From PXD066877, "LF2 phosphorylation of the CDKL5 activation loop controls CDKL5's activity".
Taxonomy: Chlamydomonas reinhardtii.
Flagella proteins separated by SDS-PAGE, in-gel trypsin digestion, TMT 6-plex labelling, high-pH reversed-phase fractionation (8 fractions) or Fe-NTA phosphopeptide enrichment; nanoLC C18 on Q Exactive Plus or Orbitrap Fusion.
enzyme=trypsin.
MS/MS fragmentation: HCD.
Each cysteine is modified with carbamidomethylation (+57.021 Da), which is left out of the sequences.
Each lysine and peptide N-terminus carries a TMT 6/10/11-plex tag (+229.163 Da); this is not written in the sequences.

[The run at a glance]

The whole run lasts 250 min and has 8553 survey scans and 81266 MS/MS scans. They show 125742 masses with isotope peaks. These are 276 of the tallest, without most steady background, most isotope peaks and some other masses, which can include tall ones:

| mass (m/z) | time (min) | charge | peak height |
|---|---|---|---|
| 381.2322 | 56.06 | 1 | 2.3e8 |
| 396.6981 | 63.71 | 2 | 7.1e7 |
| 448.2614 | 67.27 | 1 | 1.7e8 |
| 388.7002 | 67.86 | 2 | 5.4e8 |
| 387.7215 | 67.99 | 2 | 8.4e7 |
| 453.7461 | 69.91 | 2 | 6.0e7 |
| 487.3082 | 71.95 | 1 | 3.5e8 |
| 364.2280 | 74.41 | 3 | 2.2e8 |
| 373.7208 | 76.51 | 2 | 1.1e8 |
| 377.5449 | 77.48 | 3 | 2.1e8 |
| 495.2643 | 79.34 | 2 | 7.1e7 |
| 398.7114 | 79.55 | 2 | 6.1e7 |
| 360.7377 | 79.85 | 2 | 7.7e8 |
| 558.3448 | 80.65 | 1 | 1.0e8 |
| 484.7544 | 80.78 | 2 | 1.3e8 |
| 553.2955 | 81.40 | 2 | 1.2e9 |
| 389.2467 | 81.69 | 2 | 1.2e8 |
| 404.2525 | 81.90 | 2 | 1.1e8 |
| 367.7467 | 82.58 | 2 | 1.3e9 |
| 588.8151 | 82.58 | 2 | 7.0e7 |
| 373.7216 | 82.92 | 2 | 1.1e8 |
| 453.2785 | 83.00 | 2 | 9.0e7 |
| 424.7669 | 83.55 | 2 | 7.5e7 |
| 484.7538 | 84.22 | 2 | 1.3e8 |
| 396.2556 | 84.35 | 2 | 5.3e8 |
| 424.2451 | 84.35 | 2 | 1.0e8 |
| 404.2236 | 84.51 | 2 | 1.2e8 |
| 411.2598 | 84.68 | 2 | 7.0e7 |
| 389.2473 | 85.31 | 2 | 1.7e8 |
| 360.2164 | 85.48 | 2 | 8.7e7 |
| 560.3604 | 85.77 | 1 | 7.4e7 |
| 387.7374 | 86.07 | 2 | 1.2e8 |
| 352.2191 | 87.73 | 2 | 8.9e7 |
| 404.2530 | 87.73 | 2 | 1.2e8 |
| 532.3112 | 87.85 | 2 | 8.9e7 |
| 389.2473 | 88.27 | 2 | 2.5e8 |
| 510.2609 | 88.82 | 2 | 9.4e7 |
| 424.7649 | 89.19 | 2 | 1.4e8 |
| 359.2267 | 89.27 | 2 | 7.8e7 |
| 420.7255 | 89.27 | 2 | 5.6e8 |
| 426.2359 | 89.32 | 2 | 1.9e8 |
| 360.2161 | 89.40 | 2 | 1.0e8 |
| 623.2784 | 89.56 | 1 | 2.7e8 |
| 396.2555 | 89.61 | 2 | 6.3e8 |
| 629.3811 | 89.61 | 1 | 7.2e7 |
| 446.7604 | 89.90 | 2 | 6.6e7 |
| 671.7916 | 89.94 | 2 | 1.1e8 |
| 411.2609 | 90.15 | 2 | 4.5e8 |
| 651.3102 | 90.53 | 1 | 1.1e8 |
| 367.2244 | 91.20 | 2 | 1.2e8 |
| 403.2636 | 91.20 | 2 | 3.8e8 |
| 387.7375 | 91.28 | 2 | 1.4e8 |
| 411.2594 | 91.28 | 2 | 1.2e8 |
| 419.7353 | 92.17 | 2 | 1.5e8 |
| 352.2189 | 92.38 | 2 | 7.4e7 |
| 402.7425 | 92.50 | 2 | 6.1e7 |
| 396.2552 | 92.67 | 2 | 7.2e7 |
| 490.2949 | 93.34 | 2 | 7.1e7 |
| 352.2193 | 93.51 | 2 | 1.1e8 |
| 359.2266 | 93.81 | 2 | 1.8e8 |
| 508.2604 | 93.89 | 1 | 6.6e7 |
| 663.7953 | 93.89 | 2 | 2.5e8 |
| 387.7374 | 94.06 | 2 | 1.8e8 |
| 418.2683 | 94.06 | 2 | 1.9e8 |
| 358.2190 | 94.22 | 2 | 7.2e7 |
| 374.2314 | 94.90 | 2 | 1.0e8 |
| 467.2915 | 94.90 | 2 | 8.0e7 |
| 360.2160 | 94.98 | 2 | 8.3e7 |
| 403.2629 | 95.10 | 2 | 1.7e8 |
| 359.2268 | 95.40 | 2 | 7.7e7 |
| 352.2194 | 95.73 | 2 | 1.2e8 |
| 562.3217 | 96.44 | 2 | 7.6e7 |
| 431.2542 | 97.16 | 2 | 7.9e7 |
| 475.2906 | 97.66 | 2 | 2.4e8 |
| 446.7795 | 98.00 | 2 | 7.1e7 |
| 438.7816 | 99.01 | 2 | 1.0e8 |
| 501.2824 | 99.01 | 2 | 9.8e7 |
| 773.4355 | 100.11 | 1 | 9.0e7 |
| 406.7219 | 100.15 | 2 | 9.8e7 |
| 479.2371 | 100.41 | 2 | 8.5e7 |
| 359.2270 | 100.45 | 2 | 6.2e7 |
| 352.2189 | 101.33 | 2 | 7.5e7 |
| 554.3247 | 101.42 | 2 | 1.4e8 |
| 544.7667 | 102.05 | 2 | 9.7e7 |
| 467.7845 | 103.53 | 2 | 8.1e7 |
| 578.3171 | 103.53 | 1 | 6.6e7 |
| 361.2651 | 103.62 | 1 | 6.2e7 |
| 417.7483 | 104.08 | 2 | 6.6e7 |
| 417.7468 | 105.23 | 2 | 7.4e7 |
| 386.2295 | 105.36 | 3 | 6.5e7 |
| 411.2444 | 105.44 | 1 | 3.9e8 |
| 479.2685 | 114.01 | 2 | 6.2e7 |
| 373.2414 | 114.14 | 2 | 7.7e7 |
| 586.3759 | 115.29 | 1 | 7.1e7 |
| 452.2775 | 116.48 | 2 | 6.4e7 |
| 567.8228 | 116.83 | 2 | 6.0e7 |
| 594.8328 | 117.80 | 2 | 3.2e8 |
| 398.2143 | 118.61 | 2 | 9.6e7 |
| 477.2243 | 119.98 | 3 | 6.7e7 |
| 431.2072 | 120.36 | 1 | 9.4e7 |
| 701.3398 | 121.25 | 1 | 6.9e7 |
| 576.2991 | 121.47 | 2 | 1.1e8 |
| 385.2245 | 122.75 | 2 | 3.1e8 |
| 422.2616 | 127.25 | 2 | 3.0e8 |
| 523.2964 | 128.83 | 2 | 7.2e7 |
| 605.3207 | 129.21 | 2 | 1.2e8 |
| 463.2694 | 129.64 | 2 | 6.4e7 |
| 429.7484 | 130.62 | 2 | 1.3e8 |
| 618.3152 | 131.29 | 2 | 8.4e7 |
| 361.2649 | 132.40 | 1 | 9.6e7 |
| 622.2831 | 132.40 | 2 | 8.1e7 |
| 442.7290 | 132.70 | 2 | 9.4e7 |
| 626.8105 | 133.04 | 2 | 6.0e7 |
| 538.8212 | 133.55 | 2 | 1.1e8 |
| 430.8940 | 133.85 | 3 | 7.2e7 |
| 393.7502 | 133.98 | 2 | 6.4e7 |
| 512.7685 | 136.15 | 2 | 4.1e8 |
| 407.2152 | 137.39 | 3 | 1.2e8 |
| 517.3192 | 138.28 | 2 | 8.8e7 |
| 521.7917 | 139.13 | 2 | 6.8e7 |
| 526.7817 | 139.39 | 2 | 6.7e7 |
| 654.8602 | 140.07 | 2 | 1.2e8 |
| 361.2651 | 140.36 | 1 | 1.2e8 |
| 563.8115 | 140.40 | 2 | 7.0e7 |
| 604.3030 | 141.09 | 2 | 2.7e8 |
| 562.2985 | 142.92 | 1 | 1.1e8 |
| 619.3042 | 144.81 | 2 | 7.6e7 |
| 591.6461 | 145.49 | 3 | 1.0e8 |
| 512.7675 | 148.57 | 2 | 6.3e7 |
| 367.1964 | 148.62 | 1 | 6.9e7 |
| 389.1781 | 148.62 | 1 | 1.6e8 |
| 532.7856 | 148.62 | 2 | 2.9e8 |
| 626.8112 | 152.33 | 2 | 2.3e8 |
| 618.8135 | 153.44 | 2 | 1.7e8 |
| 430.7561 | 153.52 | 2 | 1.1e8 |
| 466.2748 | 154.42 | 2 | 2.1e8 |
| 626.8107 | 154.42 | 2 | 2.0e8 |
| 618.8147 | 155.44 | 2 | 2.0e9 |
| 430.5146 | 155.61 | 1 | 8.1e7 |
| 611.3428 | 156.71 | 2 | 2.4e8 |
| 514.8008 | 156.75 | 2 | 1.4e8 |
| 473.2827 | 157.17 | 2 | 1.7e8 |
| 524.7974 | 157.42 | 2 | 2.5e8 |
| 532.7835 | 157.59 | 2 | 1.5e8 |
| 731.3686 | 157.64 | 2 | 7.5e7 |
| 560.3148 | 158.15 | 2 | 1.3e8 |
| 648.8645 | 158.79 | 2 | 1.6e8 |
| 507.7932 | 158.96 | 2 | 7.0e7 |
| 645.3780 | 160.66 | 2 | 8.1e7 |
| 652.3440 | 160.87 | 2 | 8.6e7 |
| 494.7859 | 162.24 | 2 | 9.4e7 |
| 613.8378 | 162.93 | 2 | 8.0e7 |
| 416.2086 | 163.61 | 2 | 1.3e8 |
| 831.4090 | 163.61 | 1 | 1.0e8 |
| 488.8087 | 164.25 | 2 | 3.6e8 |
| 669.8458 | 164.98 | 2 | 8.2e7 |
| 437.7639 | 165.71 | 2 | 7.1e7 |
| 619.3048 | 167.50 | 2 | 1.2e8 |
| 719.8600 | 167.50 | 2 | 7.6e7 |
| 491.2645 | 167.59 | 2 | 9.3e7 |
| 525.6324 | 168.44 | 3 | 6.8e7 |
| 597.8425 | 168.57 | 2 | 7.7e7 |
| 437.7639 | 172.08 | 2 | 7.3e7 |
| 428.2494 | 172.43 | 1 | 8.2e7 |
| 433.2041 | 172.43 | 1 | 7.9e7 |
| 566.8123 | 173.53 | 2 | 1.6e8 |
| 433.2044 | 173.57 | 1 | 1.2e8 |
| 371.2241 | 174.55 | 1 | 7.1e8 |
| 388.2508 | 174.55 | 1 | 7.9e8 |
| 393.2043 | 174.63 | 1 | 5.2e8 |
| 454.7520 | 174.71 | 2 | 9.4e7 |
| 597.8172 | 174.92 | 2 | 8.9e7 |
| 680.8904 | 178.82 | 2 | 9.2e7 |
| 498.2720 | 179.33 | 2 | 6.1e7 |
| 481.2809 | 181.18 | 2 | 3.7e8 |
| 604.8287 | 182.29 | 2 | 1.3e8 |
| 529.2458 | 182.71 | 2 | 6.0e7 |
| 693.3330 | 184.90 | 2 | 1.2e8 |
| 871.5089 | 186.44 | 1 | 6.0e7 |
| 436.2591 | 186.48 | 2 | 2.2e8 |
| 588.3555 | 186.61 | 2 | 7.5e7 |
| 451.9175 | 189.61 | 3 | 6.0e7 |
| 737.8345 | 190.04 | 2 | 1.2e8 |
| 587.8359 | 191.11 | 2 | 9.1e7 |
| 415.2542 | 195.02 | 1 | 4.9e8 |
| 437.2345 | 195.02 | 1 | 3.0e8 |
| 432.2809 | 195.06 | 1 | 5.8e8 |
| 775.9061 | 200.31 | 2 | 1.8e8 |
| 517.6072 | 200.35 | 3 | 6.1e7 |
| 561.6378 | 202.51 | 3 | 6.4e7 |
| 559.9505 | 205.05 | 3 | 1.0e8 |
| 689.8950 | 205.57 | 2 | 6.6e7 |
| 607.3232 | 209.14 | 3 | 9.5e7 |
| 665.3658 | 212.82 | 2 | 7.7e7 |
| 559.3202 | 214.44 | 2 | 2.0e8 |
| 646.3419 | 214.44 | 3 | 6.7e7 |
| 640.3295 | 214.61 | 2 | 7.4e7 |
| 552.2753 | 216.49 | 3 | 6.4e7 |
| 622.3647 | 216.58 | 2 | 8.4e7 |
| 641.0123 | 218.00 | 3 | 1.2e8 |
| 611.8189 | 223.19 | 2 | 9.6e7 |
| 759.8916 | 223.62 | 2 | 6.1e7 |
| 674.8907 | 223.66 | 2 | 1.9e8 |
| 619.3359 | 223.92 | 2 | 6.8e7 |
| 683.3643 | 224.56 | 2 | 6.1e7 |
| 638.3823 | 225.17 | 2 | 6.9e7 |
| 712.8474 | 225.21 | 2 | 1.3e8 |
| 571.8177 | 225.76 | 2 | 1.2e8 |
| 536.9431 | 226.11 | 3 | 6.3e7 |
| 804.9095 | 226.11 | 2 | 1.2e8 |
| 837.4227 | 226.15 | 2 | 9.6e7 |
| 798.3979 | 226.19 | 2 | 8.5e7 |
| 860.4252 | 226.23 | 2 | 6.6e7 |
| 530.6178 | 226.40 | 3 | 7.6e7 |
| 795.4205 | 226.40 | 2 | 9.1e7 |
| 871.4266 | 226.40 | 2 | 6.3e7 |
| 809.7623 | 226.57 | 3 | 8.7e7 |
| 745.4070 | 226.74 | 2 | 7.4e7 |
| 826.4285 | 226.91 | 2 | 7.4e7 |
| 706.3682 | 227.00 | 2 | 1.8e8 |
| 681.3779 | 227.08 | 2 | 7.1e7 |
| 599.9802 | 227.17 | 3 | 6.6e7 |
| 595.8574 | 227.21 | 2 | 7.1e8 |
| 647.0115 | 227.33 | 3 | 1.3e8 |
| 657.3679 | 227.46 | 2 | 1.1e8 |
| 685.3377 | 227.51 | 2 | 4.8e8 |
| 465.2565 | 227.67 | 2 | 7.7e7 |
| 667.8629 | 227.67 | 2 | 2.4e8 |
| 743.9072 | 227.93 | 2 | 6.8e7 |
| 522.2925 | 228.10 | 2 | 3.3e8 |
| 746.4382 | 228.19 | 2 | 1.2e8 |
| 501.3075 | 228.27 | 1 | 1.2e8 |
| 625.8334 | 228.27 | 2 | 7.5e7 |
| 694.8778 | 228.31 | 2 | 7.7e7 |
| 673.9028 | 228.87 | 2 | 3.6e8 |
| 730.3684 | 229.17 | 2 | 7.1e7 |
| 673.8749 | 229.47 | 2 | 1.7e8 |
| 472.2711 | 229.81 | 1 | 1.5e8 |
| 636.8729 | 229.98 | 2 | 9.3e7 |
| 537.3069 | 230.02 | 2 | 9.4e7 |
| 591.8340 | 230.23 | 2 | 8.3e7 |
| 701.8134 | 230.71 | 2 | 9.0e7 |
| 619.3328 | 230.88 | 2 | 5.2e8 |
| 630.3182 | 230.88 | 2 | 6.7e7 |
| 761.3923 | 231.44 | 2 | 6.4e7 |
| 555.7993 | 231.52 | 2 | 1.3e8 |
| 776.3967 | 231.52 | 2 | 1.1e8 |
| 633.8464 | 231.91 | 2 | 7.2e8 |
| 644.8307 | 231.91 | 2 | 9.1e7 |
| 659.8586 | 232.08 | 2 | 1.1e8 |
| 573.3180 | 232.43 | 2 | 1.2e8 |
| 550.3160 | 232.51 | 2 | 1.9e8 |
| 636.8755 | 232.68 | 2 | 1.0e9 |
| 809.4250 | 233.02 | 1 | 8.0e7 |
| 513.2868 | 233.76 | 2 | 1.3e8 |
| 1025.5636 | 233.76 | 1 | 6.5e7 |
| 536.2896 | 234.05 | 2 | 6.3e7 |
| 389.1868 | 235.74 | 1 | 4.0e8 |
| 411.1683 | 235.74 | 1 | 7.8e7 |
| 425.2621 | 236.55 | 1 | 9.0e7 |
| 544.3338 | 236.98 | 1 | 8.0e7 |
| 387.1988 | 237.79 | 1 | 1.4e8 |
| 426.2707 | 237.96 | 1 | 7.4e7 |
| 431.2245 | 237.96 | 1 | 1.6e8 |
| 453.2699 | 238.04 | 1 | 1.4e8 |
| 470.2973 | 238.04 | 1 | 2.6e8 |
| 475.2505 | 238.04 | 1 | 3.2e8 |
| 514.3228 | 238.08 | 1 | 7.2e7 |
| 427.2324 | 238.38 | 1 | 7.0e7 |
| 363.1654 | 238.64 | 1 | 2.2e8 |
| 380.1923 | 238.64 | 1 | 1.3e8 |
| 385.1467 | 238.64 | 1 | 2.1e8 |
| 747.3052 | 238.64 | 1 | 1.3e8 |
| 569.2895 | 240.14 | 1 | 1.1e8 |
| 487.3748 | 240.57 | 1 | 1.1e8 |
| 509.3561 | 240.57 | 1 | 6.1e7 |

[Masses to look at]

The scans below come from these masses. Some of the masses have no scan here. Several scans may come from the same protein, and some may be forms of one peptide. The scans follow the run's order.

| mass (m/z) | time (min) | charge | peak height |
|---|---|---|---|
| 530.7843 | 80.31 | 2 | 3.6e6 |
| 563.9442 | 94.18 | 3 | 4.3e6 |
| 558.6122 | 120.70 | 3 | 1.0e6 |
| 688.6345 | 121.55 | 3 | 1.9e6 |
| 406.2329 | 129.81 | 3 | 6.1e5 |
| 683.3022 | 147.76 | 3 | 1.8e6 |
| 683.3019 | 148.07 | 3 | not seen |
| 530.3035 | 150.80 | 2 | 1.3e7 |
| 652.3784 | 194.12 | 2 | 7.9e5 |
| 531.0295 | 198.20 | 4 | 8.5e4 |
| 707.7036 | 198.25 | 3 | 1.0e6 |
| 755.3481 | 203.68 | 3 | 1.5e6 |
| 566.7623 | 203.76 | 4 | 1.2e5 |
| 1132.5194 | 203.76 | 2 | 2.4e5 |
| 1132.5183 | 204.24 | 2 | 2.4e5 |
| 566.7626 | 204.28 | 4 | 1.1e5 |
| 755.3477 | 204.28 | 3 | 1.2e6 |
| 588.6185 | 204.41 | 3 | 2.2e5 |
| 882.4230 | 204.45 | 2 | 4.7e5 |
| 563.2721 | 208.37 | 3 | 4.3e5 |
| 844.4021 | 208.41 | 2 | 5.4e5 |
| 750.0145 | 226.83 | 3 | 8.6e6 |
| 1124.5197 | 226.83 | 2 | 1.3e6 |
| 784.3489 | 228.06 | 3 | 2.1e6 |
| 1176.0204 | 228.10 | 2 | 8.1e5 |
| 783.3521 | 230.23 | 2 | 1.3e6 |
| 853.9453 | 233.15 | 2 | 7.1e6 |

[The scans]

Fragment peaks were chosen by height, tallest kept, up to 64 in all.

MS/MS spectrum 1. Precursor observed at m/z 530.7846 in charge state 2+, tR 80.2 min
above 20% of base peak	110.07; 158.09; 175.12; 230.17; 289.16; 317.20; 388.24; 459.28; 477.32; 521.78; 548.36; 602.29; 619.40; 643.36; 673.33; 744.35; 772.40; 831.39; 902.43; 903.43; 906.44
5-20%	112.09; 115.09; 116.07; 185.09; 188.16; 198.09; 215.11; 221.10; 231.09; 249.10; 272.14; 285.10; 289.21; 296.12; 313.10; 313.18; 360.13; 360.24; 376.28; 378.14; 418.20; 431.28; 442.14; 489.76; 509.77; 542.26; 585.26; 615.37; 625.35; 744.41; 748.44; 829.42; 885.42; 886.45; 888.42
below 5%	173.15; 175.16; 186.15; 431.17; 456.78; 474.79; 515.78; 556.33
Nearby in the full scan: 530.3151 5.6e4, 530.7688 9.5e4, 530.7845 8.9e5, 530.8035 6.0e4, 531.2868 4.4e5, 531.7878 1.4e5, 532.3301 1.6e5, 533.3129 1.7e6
Call: SAAPSEGGR
Posterior probability: 0.99
Ions assigned: b3 = 459.28, y3 = 289.16, tag ion = 230.17, b2 = 388.24, y1 = 175.12, y1-NH3 = 158.09, b6 = 772.40, y6 = 602.29, b1 = 317.20, b5 = 643.36, precursor-H2O++ = 521.78, y7 = 673.33, y6-NH3 = 585.26, imm(R-NH3) = 112.09, a3 = 431.28, a2 = 360.24, a1 = 289.21, y3-NH3 = 272.14, y2-NH3 = 215.11, b7 = 829.42, a6 = 744.41, b8 = 886.45, b5-H2O = 625.35, a5 = 615.37, y4 = 418.20, int(PS) = 185.09, b4 = 556.33

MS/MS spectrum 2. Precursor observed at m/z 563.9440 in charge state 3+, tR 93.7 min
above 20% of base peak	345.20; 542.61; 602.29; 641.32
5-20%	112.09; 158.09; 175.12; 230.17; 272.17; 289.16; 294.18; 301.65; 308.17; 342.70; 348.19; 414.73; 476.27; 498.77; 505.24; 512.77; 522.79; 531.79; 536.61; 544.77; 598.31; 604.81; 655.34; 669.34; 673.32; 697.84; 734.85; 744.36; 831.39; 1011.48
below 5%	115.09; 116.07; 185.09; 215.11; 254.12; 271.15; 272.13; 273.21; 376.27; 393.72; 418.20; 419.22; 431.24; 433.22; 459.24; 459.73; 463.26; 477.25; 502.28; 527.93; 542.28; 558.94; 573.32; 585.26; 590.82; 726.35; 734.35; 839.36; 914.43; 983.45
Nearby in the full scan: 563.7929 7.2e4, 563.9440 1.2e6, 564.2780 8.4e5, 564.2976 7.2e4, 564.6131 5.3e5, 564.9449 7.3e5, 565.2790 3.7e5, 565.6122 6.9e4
Relative to scan 1, the neutral mass is about 629.26 Da heavier. Shared peaks include that scan's y1, y3, y4, y6 and y7.
Call: DNRPM[Oxidation]SAAPSEGGR
Posterior probability: 0.99
Ions assigned: precursor-CH4SO+++ = 542.61, y6 = 602.29, b1 = 345.20, y3 = 289.16, y8 = 744.36, b3-NH3 = 598.31, y1 = 175.12, y11-CH4SO = 1011.48, y7 = 673.32, b3++ = 308.17, y1-NH3 = 158.09, y9 = 831.39, tag ion = 230.17, y6++ = 301.65, imm(R-NH3) = 112.09, y5 = 505.24, b4-NH3++ = 348.19, b8++ = 544.77, y8-H2O = 726.35, y3-NH3 = 272.13, y10-CH4SO = 914.43, b2 = 459.24, a2 = 431.24, y2-NH3 = 215.11, y3-H2O = 271.15, y4 = 418.20, y6-NH3 = 585.26

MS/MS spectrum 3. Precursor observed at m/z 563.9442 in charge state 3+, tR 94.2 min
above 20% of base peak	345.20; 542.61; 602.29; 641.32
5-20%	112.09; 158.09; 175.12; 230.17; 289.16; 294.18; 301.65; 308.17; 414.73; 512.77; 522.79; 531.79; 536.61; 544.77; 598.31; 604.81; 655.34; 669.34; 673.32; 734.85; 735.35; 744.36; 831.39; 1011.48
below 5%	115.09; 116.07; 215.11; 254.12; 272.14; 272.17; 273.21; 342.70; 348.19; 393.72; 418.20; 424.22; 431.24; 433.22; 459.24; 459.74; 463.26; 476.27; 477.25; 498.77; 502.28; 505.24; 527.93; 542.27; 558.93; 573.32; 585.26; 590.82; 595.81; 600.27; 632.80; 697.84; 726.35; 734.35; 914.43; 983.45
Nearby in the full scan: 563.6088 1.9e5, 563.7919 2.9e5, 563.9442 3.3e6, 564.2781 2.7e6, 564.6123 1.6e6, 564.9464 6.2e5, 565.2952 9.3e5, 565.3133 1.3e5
Same precursor as scan 2. Shared peaks include scan 2's y3, y4, y5, y6, y6++, y7, y8 and y9.
Call: DNRPM[Oxidation]SAAPSEGGR
Posterior probability: 0.99
Ions assigned: precursor-CH4SO+++ = 542.61, y6 = 602.29, b1 = 345.20, y3 = 289.16, y11-CH4SO = 1011.48, b3-NH3 = 598.31, y8 = 744.36, y7 = 673.32, y1 = 175.12, y1-NH3 = 158.09, b3++ = 308.17, y9 = 831.39, tag ion = 230.17, y6++ = 301.65, b8++ = 544.77, imm(R-NH3) = 112.09, b4-NH3++ = 348.19, y8-H2O = 726.35, y5 = 505.24, a2 = 431.24, y3-NH3 = 272.14, y10-CH4SO = 914.43, y6-NH3 = 585.26, b2 = 459.24, y4 = 418.20, y2-NH3 = 215.11

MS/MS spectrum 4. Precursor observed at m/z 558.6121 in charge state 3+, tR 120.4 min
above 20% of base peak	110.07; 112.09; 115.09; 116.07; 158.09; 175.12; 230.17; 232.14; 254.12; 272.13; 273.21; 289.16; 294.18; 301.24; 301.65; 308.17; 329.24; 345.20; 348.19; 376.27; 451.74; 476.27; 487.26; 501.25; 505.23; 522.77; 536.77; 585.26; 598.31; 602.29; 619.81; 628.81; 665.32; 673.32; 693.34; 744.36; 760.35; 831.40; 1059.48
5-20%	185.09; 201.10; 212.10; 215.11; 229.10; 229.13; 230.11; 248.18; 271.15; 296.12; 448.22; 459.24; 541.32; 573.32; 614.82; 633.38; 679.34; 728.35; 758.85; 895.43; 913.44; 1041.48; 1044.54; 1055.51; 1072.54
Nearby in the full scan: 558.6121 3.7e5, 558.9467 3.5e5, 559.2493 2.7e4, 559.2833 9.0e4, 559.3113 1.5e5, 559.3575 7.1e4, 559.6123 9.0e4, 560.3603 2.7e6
Relative to scan 2, this peptide measures about 16.00 Da lighter. Recurring here: scan 2's y1, y3, y5, y6, y6++, y7, y8 and y9. Moved by the same mass, divided by the ion's charge: scan 2's b8++ to 536.77.
Call: DNRPMSAAPSEGGR
Posterior probability: 0.99
Ions assigned: y6 = 602.29, y1 = 175.12, y13++ = 665.32, tag ion = 230.17, y11 = 1059.48, y1-NH3 = 158.09, y3 = 289.16, b3-NH3 = 598.31, b1 = 345.20, imm(R-NH3) = 112.09, b8++ = 536.77, b4-NH3++ = 348.19, y9 = 831.40, b7++ = 501.25, y5 = 505.23, y7 = 673.32, y8 = 744.36, b10++ = 628.81, b10-H2O++ = 619.81, y6++ = 301.65, y2 = 232.14, y3-NH3 = 272.13, b3++ = 308.17, b11++ = 693.34, y6-NH3 = 585.26, int(SAA-H2O) = 212.10, y2-NH3 = 215.11, b2 = 459.24, b8 = 1072.54, int(PM) = 229.10, a8 = 1044.54, int(SAA) = 230.11, y11-H2O = 1041.48, b6-NH3 = 913.44, int(PM-CO) = 201.10, int(PS) = 185.09, b8-NH3 = 1055.51, y3-H2O = 271.15

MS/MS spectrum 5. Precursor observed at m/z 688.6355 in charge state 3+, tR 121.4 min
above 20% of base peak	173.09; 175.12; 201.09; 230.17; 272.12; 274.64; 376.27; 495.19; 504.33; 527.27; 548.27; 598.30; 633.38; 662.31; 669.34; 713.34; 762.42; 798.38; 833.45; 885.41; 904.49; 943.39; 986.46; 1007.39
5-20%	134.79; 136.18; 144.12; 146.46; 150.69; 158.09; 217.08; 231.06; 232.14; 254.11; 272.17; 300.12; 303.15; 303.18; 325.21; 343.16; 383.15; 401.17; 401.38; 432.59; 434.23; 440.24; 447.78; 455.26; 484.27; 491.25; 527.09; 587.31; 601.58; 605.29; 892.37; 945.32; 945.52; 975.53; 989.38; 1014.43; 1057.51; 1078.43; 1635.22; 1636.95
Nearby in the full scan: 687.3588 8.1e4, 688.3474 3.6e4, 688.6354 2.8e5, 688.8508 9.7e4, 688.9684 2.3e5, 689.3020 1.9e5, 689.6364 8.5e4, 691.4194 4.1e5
Call: GM[Oxidation]GGGGDDDATSEAASHAGR
Posterior probability: 0.99
Ions assigned: y7 = 669.34, int(EA) = 201.09, b9 = 1007.39, y9 = 885.41, y6 = 598.30, y10 = 986.46, tag ion = 230.17, b9-CH4SO = 943.39, y5 = 527.27, int(EAA) = 272.12, y8 = 798.38, y1 = 175.12, b4 = 548.27, b6 = 662.31, int(AT) = 173.09, b7-CH4SO = 713.34, y4 = 440.24, y3 = 303.18, int(DD) = 231.06, b3 = 491.25, b2 = 434.23, int(SE) = 217.08, b10 = 1078.43, b5 = 605.29, b8 = 892.37, y11 = 1057.51, y2 = 232.14, b10-CH4SO = 1014.43, b9-H2O = 989.38, b4-CH4SO = 484.27, int(EAA-H2O) = 254.11, y1-NH3 = 158.09

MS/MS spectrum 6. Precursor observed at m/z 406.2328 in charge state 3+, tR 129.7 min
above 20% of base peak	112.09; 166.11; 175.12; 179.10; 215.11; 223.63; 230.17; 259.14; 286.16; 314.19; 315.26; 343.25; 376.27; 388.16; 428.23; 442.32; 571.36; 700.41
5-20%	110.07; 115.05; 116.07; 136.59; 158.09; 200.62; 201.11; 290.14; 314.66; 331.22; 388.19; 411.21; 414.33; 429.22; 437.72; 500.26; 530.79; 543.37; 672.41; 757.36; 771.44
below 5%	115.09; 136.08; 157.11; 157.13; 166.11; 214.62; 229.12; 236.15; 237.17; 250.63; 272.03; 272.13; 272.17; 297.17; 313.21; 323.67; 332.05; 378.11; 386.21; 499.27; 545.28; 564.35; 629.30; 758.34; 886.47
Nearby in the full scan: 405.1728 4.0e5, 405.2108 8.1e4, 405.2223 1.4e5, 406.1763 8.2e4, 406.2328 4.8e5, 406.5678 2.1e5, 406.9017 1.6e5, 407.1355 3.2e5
Call: LVEEAN[Deamidated]RR
Posterior probability: 0.99
Ions assigned: y3++ = 223.63, y1 = 175.12, b3 = 571.36, b1 = 343.25, y2++ = 166.11, b2 = 442.32, tag ion = 230.17, y4++ = 259.14, b4 = 700.41, y3-NH3++ = 215.11, a1 = 315.26, y3-H2O = 428.23, imm(R-NH3) = 112.09, y2-NH3 = 314.19, a4 = 672.41, y3-NH3 = 429.22, a3 = 543.37, y2 = 331.22, y4-NH3 = 500.26, y1-NH3 = 158.09, a2 = 414.33, y7++ = 437.72, y5-H2O++ = 314.66, b5 = 771.44, y6-H2O = 757.36, int(VE) = 229.12, int(N[Deamidated]R) = 272.13, y5++ = 323.67, y4-H2O = 499.27, y6-NH3 = 758.34, b6 = 886.47, y4-NH3++ = 250.63, y2-H2O = 313.21, y5-NH3 = 629.30, y1-H2O = 157.11

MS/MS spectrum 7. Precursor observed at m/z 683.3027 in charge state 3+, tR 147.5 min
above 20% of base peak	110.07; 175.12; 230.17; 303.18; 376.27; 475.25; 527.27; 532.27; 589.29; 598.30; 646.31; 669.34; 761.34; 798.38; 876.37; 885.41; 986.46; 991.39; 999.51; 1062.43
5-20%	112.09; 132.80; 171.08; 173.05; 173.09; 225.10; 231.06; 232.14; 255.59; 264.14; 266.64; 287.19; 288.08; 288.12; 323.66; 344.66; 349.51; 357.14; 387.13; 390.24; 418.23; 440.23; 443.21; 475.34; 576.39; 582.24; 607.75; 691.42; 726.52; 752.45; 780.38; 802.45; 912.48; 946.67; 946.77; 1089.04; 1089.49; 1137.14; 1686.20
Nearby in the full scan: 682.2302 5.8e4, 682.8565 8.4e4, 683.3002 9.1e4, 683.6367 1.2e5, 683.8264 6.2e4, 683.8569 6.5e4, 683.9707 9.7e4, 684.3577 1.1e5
Against scan 5, the neutral mass is about 16.00 Da lighter. Shared peaks include that scan's y3, y4, y5, y6, y7, y8, y9 and y10. Shifted by that mass: scan 5's b2 to 418.23, b3 to 475.25, b4 to 532.27, b5 to 589.29, b6 to 646.31.
Call: GMGGGGDDDATSEAASHAGR
Posterior probability: 0.99
Ions assigned: b9 = 991.39, y7 = 669.34, imm(H) = 110.07, y9 = 885.41, b7 = 761.34, b6 = 646.31, b5 = 589.29, y5 = 527.27, tag ion = 230.17, y8 = 798.38, b4 = 532.27, b10 = 1062.43, y6 = 598.30, y1 = 175.12, b3 = 475.25, y10 = 986.46, y3 = 303.18, b8 = 876.37, b2 = 418.23, int(DD) = 231.06, int(GDD) = 288.08, int(SH) = 225.10, y2 = 232.14, y9++ = 443.21, int(GD) = 173.05, y4 = 440.23, y5++ = 264.14, imm(R-NH3) = 112.09, int(AT) = 173.09, int(DAT) = 288.12, a2 = 390.24, b1 = 287.19

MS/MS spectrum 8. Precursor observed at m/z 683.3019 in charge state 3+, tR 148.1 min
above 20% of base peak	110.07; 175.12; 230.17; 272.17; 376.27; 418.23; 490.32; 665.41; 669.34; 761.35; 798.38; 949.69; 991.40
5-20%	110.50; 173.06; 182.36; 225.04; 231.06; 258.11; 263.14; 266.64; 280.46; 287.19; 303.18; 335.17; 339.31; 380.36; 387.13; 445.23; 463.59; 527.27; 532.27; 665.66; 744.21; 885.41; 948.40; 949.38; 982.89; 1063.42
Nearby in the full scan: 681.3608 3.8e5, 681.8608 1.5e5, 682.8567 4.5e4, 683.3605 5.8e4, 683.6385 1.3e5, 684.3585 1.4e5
The same precursor as scan 7. Shared peaks include that scan's b7, b9, y1, y3, y5, y7, y8 and y9.
Call: GMGGGGDDDATSEAASHAGR
Posterior probability: 0.99
Ions assigned: tag ion = 230.17, b9 = 991.40, y1 = 175.12, imm(H) = 110.07, b7 = 761.35, b2 = 418.23, y7 = 669.34, y8 = 798.38, y9 = 885.41, b4 = 532.27, y5 = 527.27, y7++ = 335.17, y3 = 303.18, b1 = 287.19

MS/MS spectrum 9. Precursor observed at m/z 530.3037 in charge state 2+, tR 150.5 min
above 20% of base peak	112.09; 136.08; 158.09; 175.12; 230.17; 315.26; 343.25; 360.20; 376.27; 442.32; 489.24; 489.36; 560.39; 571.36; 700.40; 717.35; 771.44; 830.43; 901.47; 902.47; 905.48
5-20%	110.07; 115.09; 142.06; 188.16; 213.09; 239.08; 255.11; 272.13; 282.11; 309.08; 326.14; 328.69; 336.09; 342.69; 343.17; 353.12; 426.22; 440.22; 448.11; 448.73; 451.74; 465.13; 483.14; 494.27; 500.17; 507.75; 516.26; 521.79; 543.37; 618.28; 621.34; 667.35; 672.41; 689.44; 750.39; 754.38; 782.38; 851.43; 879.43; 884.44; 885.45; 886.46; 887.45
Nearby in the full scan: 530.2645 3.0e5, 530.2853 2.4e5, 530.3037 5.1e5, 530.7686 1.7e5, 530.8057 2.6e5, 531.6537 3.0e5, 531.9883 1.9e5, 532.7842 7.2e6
Compared with scan 6, the neutral mass is about 157.08 Da lighter. Shared peaks include that scan's b1, b2, b3, b4, b5 and y1.
Call: LVEEANR
Posterior probability: 0.99
Ions assigned: tag ion = 230.17, y1 = 175.12, b4 = 700.40, b3 = 571.36, b1 = 343.25, b2 = 442.32, y3 = 360.20, y6 = 717.35, y4 = 489.24, imm(R-NH3) = 112.09, b5 = 771.44, a1 = 315.26, y1-NH3 = 158.09, precursor-NH3++ = 521.79, y2-NH3 = 272.13, a4 = 672.41, y5 = 618.28, y3-NH3 = 343.17, a3 = 543.37

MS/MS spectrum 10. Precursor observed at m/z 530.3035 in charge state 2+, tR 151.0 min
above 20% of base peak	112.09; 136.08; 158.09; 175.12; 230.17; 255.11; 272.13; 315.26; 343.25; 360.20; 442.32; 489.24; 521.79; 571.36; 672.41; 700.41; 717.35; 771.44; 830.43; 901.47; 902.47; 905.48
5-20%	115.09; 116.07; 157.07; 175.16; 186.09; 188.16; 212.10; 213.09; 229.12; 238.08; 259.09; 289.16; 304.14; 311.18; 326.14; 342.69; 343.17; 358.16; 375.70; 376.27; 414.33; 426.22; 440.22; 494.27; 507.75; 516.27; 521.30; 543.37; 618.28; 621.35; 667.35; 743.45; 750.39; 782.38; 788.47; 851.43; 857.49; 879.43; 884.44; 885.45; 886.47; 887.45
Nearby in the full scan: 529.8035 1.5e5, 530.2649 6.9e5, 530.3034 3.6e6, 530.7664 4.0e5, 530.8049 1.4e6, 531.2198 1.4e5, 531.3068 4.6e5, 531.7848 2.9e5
Same precursor as scan 9. Shared peaks include that scan's b3, b4, b5, y1, y3, y4, y5 and y6.
Call: LVEEANR
Posterior probability: 0.99
Ions assigned: y1 = 175.12, tag ion = 230.17, b4 = 700.41, b3 = 571.36, b1 = 343.25, y3 = 360.20, b2 = 442.32, b5 = 771.44, y6 = 717.35, y4 = 489.24, a1 = 315.26, y1-NH3 = 158.09, y2-NH3 = 272.13, imm(R-NH3) = 112.09, a4 = 672.41, precursor-NH3++ = 521.79, y5 = 618.28, y3-NH3 = 343.17, y2 = 289.16, a3 = 543.37, int(VE) = 229.12, precursor-H2O++ = 521.30, int(AN) = 186.09, int(EE) = 259.09, int(VEE) = 358.16, a5 = 743.45, a2 = 414.33

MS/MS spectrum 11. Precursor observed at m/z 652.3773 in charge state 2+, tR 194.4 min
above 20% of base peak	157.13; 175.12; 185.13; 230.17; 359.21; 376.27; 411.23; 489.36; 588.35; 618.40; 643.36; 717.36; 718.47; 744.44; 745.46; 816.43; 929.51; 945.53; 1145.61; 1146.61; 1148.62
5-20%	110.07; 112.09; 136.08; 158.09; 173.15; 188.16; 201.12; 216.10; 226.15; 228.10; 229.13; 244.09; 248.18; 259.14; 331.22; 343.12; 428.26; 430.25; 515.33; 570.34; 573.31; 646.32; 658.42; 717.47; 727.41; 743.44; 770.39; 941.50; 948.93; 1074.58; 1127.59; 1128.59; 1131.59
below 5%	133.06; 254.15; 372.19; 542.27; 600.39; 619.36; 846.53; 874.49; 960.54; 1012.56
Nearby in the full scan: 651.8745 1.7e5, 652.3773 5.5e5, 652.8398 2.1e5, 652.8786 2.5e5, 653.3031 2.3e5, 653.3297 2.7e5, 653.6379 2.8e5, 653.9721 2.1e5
Call: EAQ[Deamidated]SAVLVTR
Posterior probability: 0.99
Ions assigned: tag ion = 230.17, y1 = 175.12, b6 = 816.43, b5 = 717.36, b7 = 929.51, b1 = 359.21, y9 = 945.53, y7 = 745.46, y1-NH3 = 158.09, y2-NH3 = 259.14, b2 = 430.25, b4 = 646.32, imm(R-NH3) = 112.09, a1 = 331.22, y6 = 658.42, y8 = 874.49

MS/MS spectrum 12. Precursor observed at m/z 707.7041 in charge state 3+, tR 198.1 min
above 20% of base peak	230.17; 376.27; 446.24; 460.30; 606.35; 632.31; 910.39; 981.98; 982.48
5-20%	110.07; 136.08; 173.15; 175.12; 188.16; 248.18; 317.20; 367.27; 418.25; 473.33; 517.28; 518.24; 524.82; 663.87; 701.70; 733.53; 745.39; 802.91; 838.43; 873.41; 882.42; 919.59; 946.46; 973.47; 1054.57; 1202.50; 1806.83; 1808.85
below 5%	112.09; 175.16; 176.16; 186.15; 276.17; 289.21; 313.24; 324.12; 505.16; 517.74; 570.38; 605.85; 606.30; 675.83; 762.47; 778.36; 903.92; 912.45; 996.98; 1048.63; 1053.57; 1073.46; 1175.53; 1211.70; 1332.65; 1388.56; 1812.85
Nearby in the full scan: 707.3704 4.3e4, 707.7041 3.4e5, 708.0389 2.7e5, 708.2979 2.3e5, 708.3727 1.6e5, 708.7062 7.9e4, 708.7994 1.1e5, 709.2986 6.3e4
Call: SEADYDYEGEKK
Posterior probability: 0.99
Ions assigned: tag ion = 230.17, y6++ = 606.35, b4 = 632.31, b6 = 910.39, y4++ = 460.30, y1 = 376.27, b2 = 446.24, b8 = 1202.50, b1 = 317.20, y8++ = 745.39, imm(Y) = 136.08, y4 = 919.59, y2++ = 367.27, y7++ = 663.87, y10++ = 838.43, y5++ = 524.82, y9++ = 802.91, y2 = 733.53, b3 = 517.28, b11++ = 873.41, a2 = 418.25, precursor-H2O+++ = 701.70, a1 = 289.21, b10 = 1388.56, b7 = 1073.46, y6 = 1211.70, y5 = 1048.63

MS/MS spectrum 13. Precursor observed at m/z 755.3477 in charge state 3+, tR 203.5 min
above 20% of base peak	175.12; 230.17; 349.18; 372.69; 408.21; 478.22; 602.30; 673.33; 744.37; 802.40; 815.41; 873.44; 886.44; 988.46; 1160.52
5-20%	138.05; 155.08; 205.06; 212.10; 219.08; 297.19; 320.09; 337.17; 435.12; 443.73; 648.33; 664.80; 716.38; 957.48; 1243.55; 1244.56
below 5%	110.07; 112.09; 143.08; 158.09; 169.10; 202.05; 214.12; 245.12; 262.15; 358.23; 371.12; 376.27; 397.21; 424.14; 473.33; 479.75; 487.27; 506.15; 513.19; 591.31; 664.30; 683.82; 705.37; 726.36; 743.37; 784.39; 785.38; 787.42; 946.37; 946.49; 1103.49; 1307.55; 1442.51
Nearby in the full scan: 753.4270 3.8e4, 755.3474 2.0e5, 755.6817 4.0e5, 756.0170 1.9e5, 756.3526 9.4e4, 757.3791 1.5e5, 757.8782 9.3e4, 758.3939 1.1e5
Call: GAEDAAAAAM[Oxidation]GDDAGPGIESSR
Posterior probability: 0.99
Ions assigned: b6 = 744.37, b5 = 673.33, b7 = 815.41, y8 = 802.40, b4 = 602.30, y9 = 873.44, b8 = 886.44, y3 = 349.18, y12 = 1160.52, y4 = 478.22, y1 = 175.12, y10 = 988.46, tag ion = 230.17, b9 = 957.48, int(GP) = 155.08, a6 = 716.38, int(M[Oxidation]GDD) = 435.12, int(M[Oxidation]G) = 205.06, y13-CH4SO isotope = 1244.56, y13-CH4SO = 1243.55, y6 = 648.33, int(M[Oxidation]GD) = 320.09, int(AM[Oxidation]) = 219.08, int(GPG) = 212.10, b3 = 487.27, y2 = 262.15, int(AA) = 143.08, y8-NH3 = 785.38, int(AAA) = 214.12, b2 = 358.23, y1-NH3 = 158.09, y11 = 1103.49, y5 = 591.31, imm(R-NH3) = 112.09, b6-H2O = 726.36, y8-H2O = 784.39, y2-NH3 = 245.12, y13 = 1307.55, int(PGIE) = 397.21

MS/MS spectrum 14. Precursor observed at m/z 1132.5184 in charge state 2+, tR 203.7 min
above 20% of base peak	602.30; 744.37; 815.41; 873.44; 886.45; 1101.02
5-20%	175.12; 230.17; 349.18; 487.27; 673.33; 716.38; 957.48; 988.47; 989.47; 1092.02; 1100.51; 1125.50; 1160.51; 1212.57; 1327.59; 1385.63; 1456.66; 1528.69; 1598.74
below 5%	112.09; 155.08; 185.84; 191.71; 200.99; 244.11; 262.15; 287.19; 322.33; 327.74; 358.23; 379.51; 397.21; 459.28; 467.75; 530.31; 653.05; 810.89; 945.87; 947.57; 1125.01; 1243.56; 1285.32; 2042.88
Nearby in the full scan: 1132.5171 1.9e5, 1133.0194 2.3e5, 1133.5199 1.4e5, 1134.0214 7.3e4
Same neutral mass as scan 13, in a different charge state and at about the same time. Shared peaks include that scan's b8, b9, y1, y2, y3, y9, y10 and y12.
Call: GAEDAAAAAM[Oxidation]GDDAGPGIESSR
Posterior probability: 0.99
Ions assigned: y9 = 873.44, b4 = 602.30, b6 = 744.37, b7 = 815.41, b8 = 886.45, y10 isotope = 989.47, y3 = 349.18, y10 = 988.47, tag ion = 230.17, b5 = 673.33, b3 = 487.27, b13-CH4SO = 1327.59, precursor-CH4SO++ = 1100.51, y16-CH4SO = 1456.66, b9 = 957.48, y1 = 175.12, y15-CH4SO = 1385.63, y12 = 1160.51, b12-CH4SO = 1212.57, y18-CH4SO = 1598.74, a6 = 716.38, y13-CH4SO = 1243.56, b2 = 358.23, imm(R-NH3) = 112.09, int(GP) = 155.08, b1 = 287.19, int(PGIE) = 397.21, y2 = 262.15, a3 = 459.28

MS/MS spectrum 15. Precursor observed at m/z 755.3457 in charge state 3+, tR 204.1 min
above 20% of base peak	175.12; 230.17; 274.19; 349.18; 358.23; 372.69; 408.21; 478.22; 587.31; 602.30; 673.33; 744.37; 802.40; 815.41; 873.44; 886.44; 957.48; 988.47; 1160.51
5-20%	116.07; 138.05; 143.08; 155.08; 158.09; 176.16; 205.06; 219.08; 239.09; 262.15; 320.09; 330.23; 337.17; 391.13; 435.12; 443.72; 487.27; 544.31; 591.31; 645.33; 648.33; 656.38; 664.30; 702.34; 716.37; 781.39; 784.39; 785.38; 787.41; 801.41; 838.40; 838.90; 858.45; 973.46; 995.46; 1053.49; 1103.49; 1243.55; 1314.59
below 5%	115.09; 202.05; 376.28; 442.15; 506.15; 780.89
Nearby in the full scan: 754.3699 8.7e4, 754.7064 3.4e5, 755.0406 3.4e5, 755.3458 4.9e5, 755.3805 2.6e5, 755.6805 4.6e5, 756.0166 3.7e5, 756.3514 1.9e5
Same precursor as scan 13. Recurring here: scan 13's y4, y5, y6, y8, y9, y10, y11 and y12.
Call: GAEDAAAAAM[Oxidation]GDDAGPGIESSR
Posterior probability: 0.99
Ions assigned: b6 = 744.37, b7 = 815.41, b5 = 673.33, b4 = 602.30, y8 = 802.40, y9 = 873.44, y1 = 175.12, tag ion = 230.17, b8 = 886.44, y12 = 1160.51, y10 = 988.47, y4 = 478.22, b2 = 358.23, b9 = 957.48, y3 = 349.18, y13-CH4SO = 1243.55, int(GP) = 155.08, a2 = 330.23, a6 = 716.37, b3 = 487.27, y6 = 648.33, int(AA) = 143.08, int(M[Oxidation]GDD) = 435.12, y11 = 1103.49, y1-NH3 = 158.09, y14-CH4SO = 1314.59, int(M[Oxidation]G) = 205.06, int(AM[Oxidation]) = 219.08, y2 = 262.15, y8-NH3 = 785.38, y5 = 591.31, a8 = 858.45, y8-H2O = 784.39, a7 = 787.41, int(AM[Oxidation]GD) = 391.13, int(M[Oxidation]GD) = 320.09, int(AA-CO) = 115.09
Another precursor seems to contribute: QWAGEGDDKDDSPEVR/3 at m/z 754.71, with y2 = 274.19, b2 = 544.31, y5 = 587.31, y6 = 702.34, b5 = 801.41, b7 = 973.46

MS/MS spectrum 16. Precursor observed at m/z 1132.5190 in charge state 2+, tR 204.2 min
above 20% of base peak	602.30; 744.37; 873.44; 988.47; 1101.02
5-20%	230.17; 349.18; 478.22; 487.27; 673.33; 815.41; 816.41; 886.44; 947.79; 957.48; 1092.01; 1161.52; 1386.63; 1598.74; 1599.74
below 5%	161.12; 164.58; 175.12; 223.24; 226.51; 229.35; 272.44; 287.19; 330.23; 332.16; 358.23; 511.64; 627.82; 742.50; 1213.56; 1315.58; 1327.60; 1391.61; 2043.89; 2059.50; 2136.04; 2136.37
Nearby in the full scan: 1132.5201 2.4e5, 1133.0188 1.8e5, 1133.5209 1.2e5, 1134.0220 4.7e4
The same precursor as scan 14. The peaks in common include scan 14's b6, b7, b8, b9, y1, y3, y9 and y10.
Call: GAEDAAAAAM[Oxidation]GDDAGPGIESSR
Posterior probability: 0.99
Ions assigned: b4 = 602.30, y9 = 873.44, y10 = 988.47, b6 = 744.37, b9 = 957.48, b7 isotope = 816.41, b7 = 815.41, y3 = 349.18, b8 = 886.44, b5 = 673.33, tag ion = 230.17, y18-CH4SO = 1598.74, b3 = 487.27, y4 = 478.22, b2 = 358.23, y1 = 175.12, b1 = 287.19, b13-CH4SO = 1327.60, y3-NH3 = 332.16, a2 = 330.23

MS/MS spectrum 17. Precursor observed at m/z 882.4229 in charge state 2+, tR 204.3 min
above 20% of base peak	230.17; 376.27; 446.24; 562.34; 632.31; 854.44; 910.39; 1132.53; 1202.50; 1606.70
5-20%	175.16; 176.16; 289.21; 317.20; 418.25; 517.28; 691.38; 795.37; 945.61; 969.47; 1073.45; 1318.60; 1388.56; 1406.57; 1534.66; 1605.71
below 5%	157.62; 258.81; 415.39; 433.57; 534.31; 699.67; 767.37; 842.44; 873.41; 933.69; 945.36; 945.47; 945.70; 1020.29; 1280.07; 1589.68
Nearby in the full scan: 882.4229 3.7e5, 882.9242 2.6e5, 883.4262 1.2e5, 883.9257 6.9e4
Compared with scan 12, the neutral mass is about 357.26 Da lighter. Shared peaks include scan 12's b2, b3, b4, b6, b7, b8, b10 and y1. Moved by the same mass: that scan's y4 to 562.34 (y3 here), y5 to 691.38 (y4 here), y6 to 854.44 (y5 here).
Call: SEADYDYEGEK
Posterior probability: 0.99
Ions assigned: tag ion = 230.17, b4 = 632.31, b6 = 910.39, y3 = 562.34, y5 = 854.44, y1 = 376.27, b2 = 446.24, y7 = 1132.53, b8 = 1202.50, y4 = 691.38, b1 = 317.20, y6 = 969.47, b3 = 517.28, y9 = 1318.60, a2 = 418.25, b7 = 1073.45, b10 = 1388.56, b5 = 795.37, a1 = 289.21, precursor-H2O++ = 873.41, a5 = 767.37

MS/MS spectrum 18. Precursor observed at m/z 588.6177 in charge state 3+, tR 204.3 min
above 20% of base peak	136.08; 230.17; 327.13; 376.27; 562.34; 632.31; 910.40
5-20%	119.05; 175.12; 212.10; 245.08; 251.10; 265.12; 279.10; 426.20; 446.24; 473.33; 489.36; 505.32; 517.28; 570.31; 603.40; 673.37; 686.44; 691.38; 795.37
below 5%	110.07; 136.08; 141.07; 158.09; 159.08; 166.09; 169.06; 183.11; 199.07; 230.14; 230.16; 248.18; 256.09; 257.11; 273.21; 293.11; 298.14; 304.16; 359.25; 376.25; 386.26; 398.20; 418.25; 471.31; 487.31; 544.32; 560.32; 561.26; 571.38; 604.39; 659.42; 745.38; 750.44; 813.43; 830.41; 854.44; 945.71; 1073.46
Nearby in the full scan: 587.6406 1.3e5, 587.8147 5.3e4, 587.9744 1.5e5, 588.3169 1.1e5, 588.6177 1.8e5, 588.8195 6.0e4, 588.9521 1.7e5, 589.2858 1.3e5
Same neutral mass as scan 17, at another charge and at about the same time. Recurring here: that scan's b4, b5, b6, b7, y1, y3, y4 and y5.
Call: SEADYDYEGEK
Posterior probability: 0.99
Ions assigned: imm(Y) = 136.08, y1 = 376.27, b6 = 910.40, b4 = 632.31, y3 = 562.34, tag ion = 230.17, y2 = 505.32, y4 = 691.38, b5 = 795.37, b2 = 446.24, int(DY-CO) = 251.10, b3 = 517.28, y4-H2O = 673.37, int(DY) = 279.10, int(YE-CO) = 265.12, int(YE) = 293.11, y2-H2O = 487.31, y1-NH3 = 359.25, y3-H2O = 544.32, y5 = 854.44, a2 = 418.25, b7 = 1073.46

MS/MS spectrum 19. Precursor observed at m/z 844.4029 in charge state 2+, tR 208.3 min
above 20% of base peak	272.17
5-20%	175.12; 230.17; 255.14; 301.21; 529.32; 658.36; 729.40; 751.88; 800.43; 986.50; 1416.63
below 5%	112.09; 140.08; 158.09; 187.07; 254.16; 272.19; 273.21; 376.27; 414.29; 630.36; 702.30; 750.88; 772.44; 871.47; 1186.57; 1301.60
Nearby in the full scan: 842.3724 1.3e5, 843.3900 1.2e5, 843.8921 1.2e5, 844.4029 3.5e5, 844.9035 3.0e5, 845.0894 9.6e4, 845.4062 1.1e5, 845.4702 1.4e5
Call: ALDEAAADAEDDPR
Posterior probability: 0.99
Ions assigned: y2 = 272.17, y1 = 175.12, b3 = 529.32, tag ion = 230.17, b4 = 658.36, b12 = 1416.63, b5 = 729.40, b8 = 986.50, b1 = 301.21, b6 = 800.43, y2-NH3 = 255.14, b7 = 871.47, a1 = 273.21, b2 = 414.29, a4 = 630.36, y1-NH3 = 158.09, y6 = 702.30, b11 = 1301.60, y2-H2O = 254.16, imm(R-NH3) = 112.09, a6 = 772.44, b10 = 1186.57, int(AD) = 187.07

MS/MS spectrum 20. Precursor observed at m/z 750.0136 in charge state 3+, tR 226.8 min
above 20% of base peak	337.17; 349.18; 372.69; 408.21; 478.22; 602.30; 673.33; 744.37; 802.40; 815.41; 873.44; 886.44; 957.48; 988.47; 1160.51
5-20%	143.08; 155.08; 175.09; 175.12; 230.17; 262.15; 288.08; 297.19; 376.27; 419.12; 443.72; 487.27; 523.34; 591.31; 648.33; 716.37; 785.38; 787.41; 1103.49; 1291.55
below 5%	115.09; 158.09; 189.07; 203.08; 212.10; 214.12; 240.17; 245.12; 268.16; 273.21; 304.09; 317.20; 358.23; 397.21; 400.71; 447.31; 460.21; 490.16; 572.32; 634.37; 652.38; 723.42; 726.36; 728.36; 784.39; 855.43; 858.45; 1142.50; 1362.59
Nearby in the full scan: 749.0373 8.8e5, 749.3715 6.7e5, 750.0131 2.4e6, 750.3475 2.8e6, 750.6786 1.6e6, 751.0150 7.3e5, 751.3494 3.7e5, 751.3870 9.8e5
Compared with scan 15, the neutral mass is about 16.00 Da lighter. Recurring here: scan 15's y4, y5, y6, y8, y9, y10, y11 and y12.
Call: GAEDAAAAAMGDDAGPGIESSR
Posterior probability: 0.99
Ions assigned: b6 = 744.37, b5 = 673.33, b7 = 815.41, b4 = 602.30, y8 = 802.40, y9 = 873.44, b8 = 886.44, y12 = 1160.51, b9 = 957.48, y4 = 478.22, y3 = 349.18, y10 = 988.47, y1 = 175.12, y13 = 1291.55, tag ion = 230.17, y6 = 648.33, int(GP) = 155.08, y11 = 1103.49, a6 = 716.37, y2 = 262.15, b3 = 487.27, int(MGDD) = 419.12, y8-NH3 = 785.38, int(AA) = 143.08, int(AM-CO) = 175.09, a7 = 787.41, int(GDD) = 288.08, y5 = 591.31, int(MGD) = 304.09, int(PGIE) = 397.21, y7-NH3 = 728.36, int(AM) = 203.08, y1-NH3 = 158.09, y12-H2O = 1142.50, y14 = 1362.59, int(AA-CO) = 115.09, b2 = 358.23, int(GPG) = 212.10, y8-H2O = 784.39, int(AAA) = 214.12, b6-H2O = 726.36, a8 = 858.45, int(PGI) = 268.16, y4-H2O = 460.21, y9-H2O = 855.43, int(MG) = 189.07, y2-NH3 = 245.12

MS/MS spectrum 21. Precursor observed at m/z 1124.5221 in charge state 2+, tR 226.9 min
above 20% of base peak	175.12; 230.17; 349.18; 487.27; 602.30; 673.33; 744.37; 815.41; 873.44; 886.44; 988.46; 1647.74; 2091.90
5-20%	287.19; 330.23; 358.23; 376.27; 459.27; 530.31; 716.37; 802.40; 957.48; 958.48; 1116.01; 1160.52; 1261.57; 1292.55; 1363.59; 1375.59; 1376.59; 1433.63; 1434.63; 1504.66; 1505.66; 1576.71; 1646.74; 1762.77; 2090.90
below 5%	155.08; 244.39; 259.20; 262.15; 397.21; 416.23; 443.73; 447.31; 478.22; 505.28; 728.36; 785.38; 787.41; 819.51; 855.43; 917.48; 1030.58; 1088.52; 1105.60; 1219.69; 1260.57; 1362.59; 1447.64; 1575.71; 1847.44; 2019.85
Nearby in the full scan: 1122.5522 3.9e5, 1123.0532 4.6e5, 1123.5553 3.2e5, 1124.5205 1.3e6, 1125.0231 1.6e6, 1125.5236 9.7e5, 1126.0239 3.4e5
Same neutral mass as scan 20, at another charge and at about the same time. Shared peaks include that scan's y2, y3, y4, y8, y9, y10, y12 and y14.
Call: GAEDAAAAAMGDDAGPGIESSR
Posterior probability: 0.99
Ions assigned: b4 = 602.30, y9 = 873.44, b6 = 744.37, y10 = 988.46, tag ion = 230.17, b8 = 886.44, b7 = 815.41, b5 = 673.33, b3 = 487.27, y1 = 175.12, y3 = 349.18, b13 isotope = 1376.59, b9 isotope = 958.48, b9 = 957.48, y16 isotope = 1505.66, a2 = 330.23, b1 = 287.19, precursor-NH3++ = 1116.01, b2 = 358.23, b13 = 1375.59, a3 = 459.27, y16 = 1504.66, y15 isotope = 1434.63, a6 = 716.37, y12 = 1160.52, y8 = 802.40, y15 = 1433.63, y18 = 1646.74, y9-H2O = 855.43, b12 = 1260.57, y4 = 478.22, a7 = 787.41, y14 = 1362.59, int(PGIE) = 397.21, y7-NH3 = 728.36, b10 = 1088.52, int(GP) = 155.08, y17 = 1575.71, y2 = 262.15, a1 = 259.20, y8-NH3 = 785.38

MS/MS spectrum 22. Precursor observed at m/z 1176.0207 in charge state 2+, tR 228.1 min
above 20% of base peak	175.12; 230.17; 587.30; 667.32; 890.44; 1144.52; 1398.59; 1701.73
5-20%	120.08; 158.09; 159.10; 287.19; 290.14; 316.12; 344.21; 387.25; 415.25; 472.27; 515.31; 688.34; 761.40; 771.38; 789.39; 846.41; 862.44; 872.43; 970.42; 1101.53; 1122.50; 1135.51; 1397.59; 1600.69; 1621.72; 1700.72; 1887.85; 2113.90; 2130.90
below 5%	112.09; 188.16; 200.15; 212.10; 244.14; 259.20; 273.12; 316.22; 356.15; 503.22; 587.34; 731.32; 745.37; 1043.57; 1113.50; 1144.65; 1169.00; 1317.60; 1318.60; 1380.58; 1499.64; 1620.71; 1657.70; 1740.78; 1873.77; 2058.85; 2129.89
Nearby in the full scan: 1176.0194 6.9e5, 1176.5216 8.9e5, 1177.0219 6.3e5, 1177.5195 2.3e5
Call: GGAGDTTTPNSETSDFFM[Oxidation]DR
Posterior probability: 0.99
Ions assigned: b5 = 587.30, y1 = 175.12, y5-CH4SO = 667.32, tag ion = 230.17, b8 = 890.44, y12-CH4SO isotope = 1398.59, b7 = 789.39, y12-CH4SO = 1397.59, b6 = 688.34, a3 = 387.25, y8-CH4SO = 970.42, b2 = 344.21, b3 = 415.25, a7 = 761.40, a8 = 862.44, b1 = 287.19, b8-H2O = 872.43, y15-CH4SO = 1700.72, y1-NH3 = 158.09, b10 = 1101.53, y2 = 290.14, b4 = 472.27, b7-H2O = 771.38, imm(F) = 120.08, b15 = 1620.71, y2-NH3 = 273.12, a1 = 259.20, imm(R-NH3) = 112.09, y5 = 731.32, a2 = 316.22, b12 = 1317.60

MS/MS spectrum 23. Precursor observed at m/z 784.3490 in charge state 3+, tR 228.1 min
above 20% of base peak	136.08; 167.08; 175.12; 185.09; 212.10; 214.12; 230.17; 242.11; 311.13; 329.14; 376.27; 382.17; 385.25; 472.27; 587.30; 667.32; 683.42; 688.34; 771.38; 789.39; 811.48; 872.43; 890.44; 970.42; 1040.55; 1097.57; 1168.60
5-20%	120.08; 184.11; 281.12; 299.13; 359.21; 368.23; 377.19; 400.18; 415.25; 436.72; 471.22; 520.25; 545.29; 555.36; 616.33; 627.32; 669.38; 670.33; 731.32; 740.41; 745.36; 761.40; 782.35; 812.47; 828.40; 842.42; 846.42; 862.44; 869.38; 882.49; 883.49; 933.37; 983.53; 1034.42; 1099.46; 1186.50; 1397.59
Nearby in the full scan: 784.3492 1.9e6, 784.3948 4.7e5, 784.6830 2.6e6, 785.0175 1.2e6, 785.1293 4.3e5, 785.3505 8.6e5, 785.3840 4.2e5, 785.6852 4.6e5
The same neutral mass as scan 22, in a different charge state and at about the same time. Shared peaks include that scan's b3, b4, b5, b6, b7, b8, y1 and y5.
Call: GGAGDTTTPNSETSDFFM[Oxidation]DR
Posterior probability: 0.99
Ions assigned: b5 = 587.30, y1 = 175.12, y5-CH4SO = 667.32, b6 = 688.34, b7-H2O = 771.38, b7 = 789.39, y8-CH4SO = 970.42, b8 = 890.44, tag ion = 230.17, b4 = 472.27, b8-H2O = 872.43, a8 = 862.44, y10-CH4SO = 1186.50, y7-CH4SO = 869.38, int(TPNS) = 400.18, y12-CH4SO = 1397.59, int(PNS) = 299.13, b3 = 415.25, y5 = 731.32, a7 = 761.40, y8 = 1034.42, y6-CH4SO = 782.35, y4-CH4SO = 520.25, b6-H2O = 670.33, imm(F) = 120.08, y7 = 933.37, int(PNS-H2O) = 281.12, y9-CH4SO = 1099.46

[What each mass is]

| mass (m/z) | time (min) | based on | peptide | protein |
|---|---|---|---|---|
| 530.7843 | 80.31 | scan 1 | SAAPSEGGR | BOP5 |
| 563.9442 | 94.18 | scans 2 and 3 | DNRPM[Oxidation]SAAPSEGGR | BOP5 |
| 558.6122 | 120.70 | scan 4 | DNRPMSAAPSEGGR | BOP5 |
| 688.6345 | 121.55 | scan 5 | GM[Oxidation]GGGGDDDATSEAASHAGR | BOP5 |
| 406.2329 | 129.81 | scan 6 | LVEEAN[Deamidated]RR | BOP5 |
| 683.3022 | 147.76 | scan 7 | GMGGGGDDDATSEAASHAGR | BOP5 |
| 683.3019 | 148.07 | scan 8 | GMGGGGDDDATSEAASHAGR | BOP5 |
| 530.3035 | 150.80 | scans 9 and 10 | LVEEANR | BOP5 |
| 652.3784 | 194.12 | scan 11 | EAQ[Deamidated]SAVLVTR | BOP5 |
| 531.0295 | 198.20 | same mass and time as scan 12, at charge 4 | SEADYDYEGEKK | BOP5 |
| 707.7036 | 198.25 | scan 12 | SEADYDYEGEKK | BOP5 |
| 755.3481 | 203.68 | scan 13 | GAEDAAAAAM[Oxidation]GDDAGPGIESSR | BOP5 |
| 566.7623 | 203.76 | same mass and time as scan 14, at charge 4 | GAEDAAAAAM[Oxidation]GDDAGPGIESSR | BOP5 |
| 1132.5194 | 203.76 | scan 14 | GAEDAAAAAM[Oxidation]GDDAGPGIESSR | BOP5 |
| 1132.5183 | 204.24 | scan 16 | GAEDAAAAAM[Oxidation]GDDAGPGIESSR | BOP5 |
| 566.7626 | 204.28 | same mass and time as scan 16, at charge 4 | GAEDAAAAAM[Oxidation]GDDAGPGIESSR | BOP5 |
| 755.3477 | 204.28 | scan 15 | GAEDAAAAAM[Oxidation]GDDAGPGIESSR | BOP5 |
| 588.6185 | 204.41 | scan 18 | SEADYDYEGEK | BOP5 |
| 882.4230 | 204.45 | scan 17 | SEADYDYEGEK | BOP5 |
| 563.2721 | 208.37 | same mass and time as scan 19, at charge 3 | ALDEAAADAEDDPR | BOP5 |
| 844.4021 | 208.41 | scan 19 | ALDEAAADAEDDPR | BOP5 |
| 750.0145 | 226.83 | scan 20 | GAEDAAAAAMGDDAGPGIESSR | BOP5 |
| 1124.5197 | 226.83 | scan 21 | GAEDAAAAAMGDDAGPGIESSR | BOP5 |
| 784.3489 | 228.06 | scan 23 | GGAGDTTTPNSETSDFFM[Oxidation]DR | BOP5 |
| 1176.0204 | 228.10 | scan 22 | GGAGDTTTPNSETSDFFM[Oxidation]DR | BOP5 |
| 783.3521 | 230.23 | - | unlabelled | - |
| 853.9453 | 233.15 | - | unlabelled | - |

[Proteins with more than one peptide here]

- Scans 1, 2, 3, 4, 5, 6, 7, 8, 9, 10, 11, 12, 13, 14, 15, 16, 17, 18, 19, 20, 21, 22 and 23: 11 peptides of Dynein axonemal intermediate chain 4 (BOP5, Q5XPS1). These scans cover residues 101-120, 144-155, 161-182, 235-242, 272-281, 298-311 and 464-497 of its 1057 residues.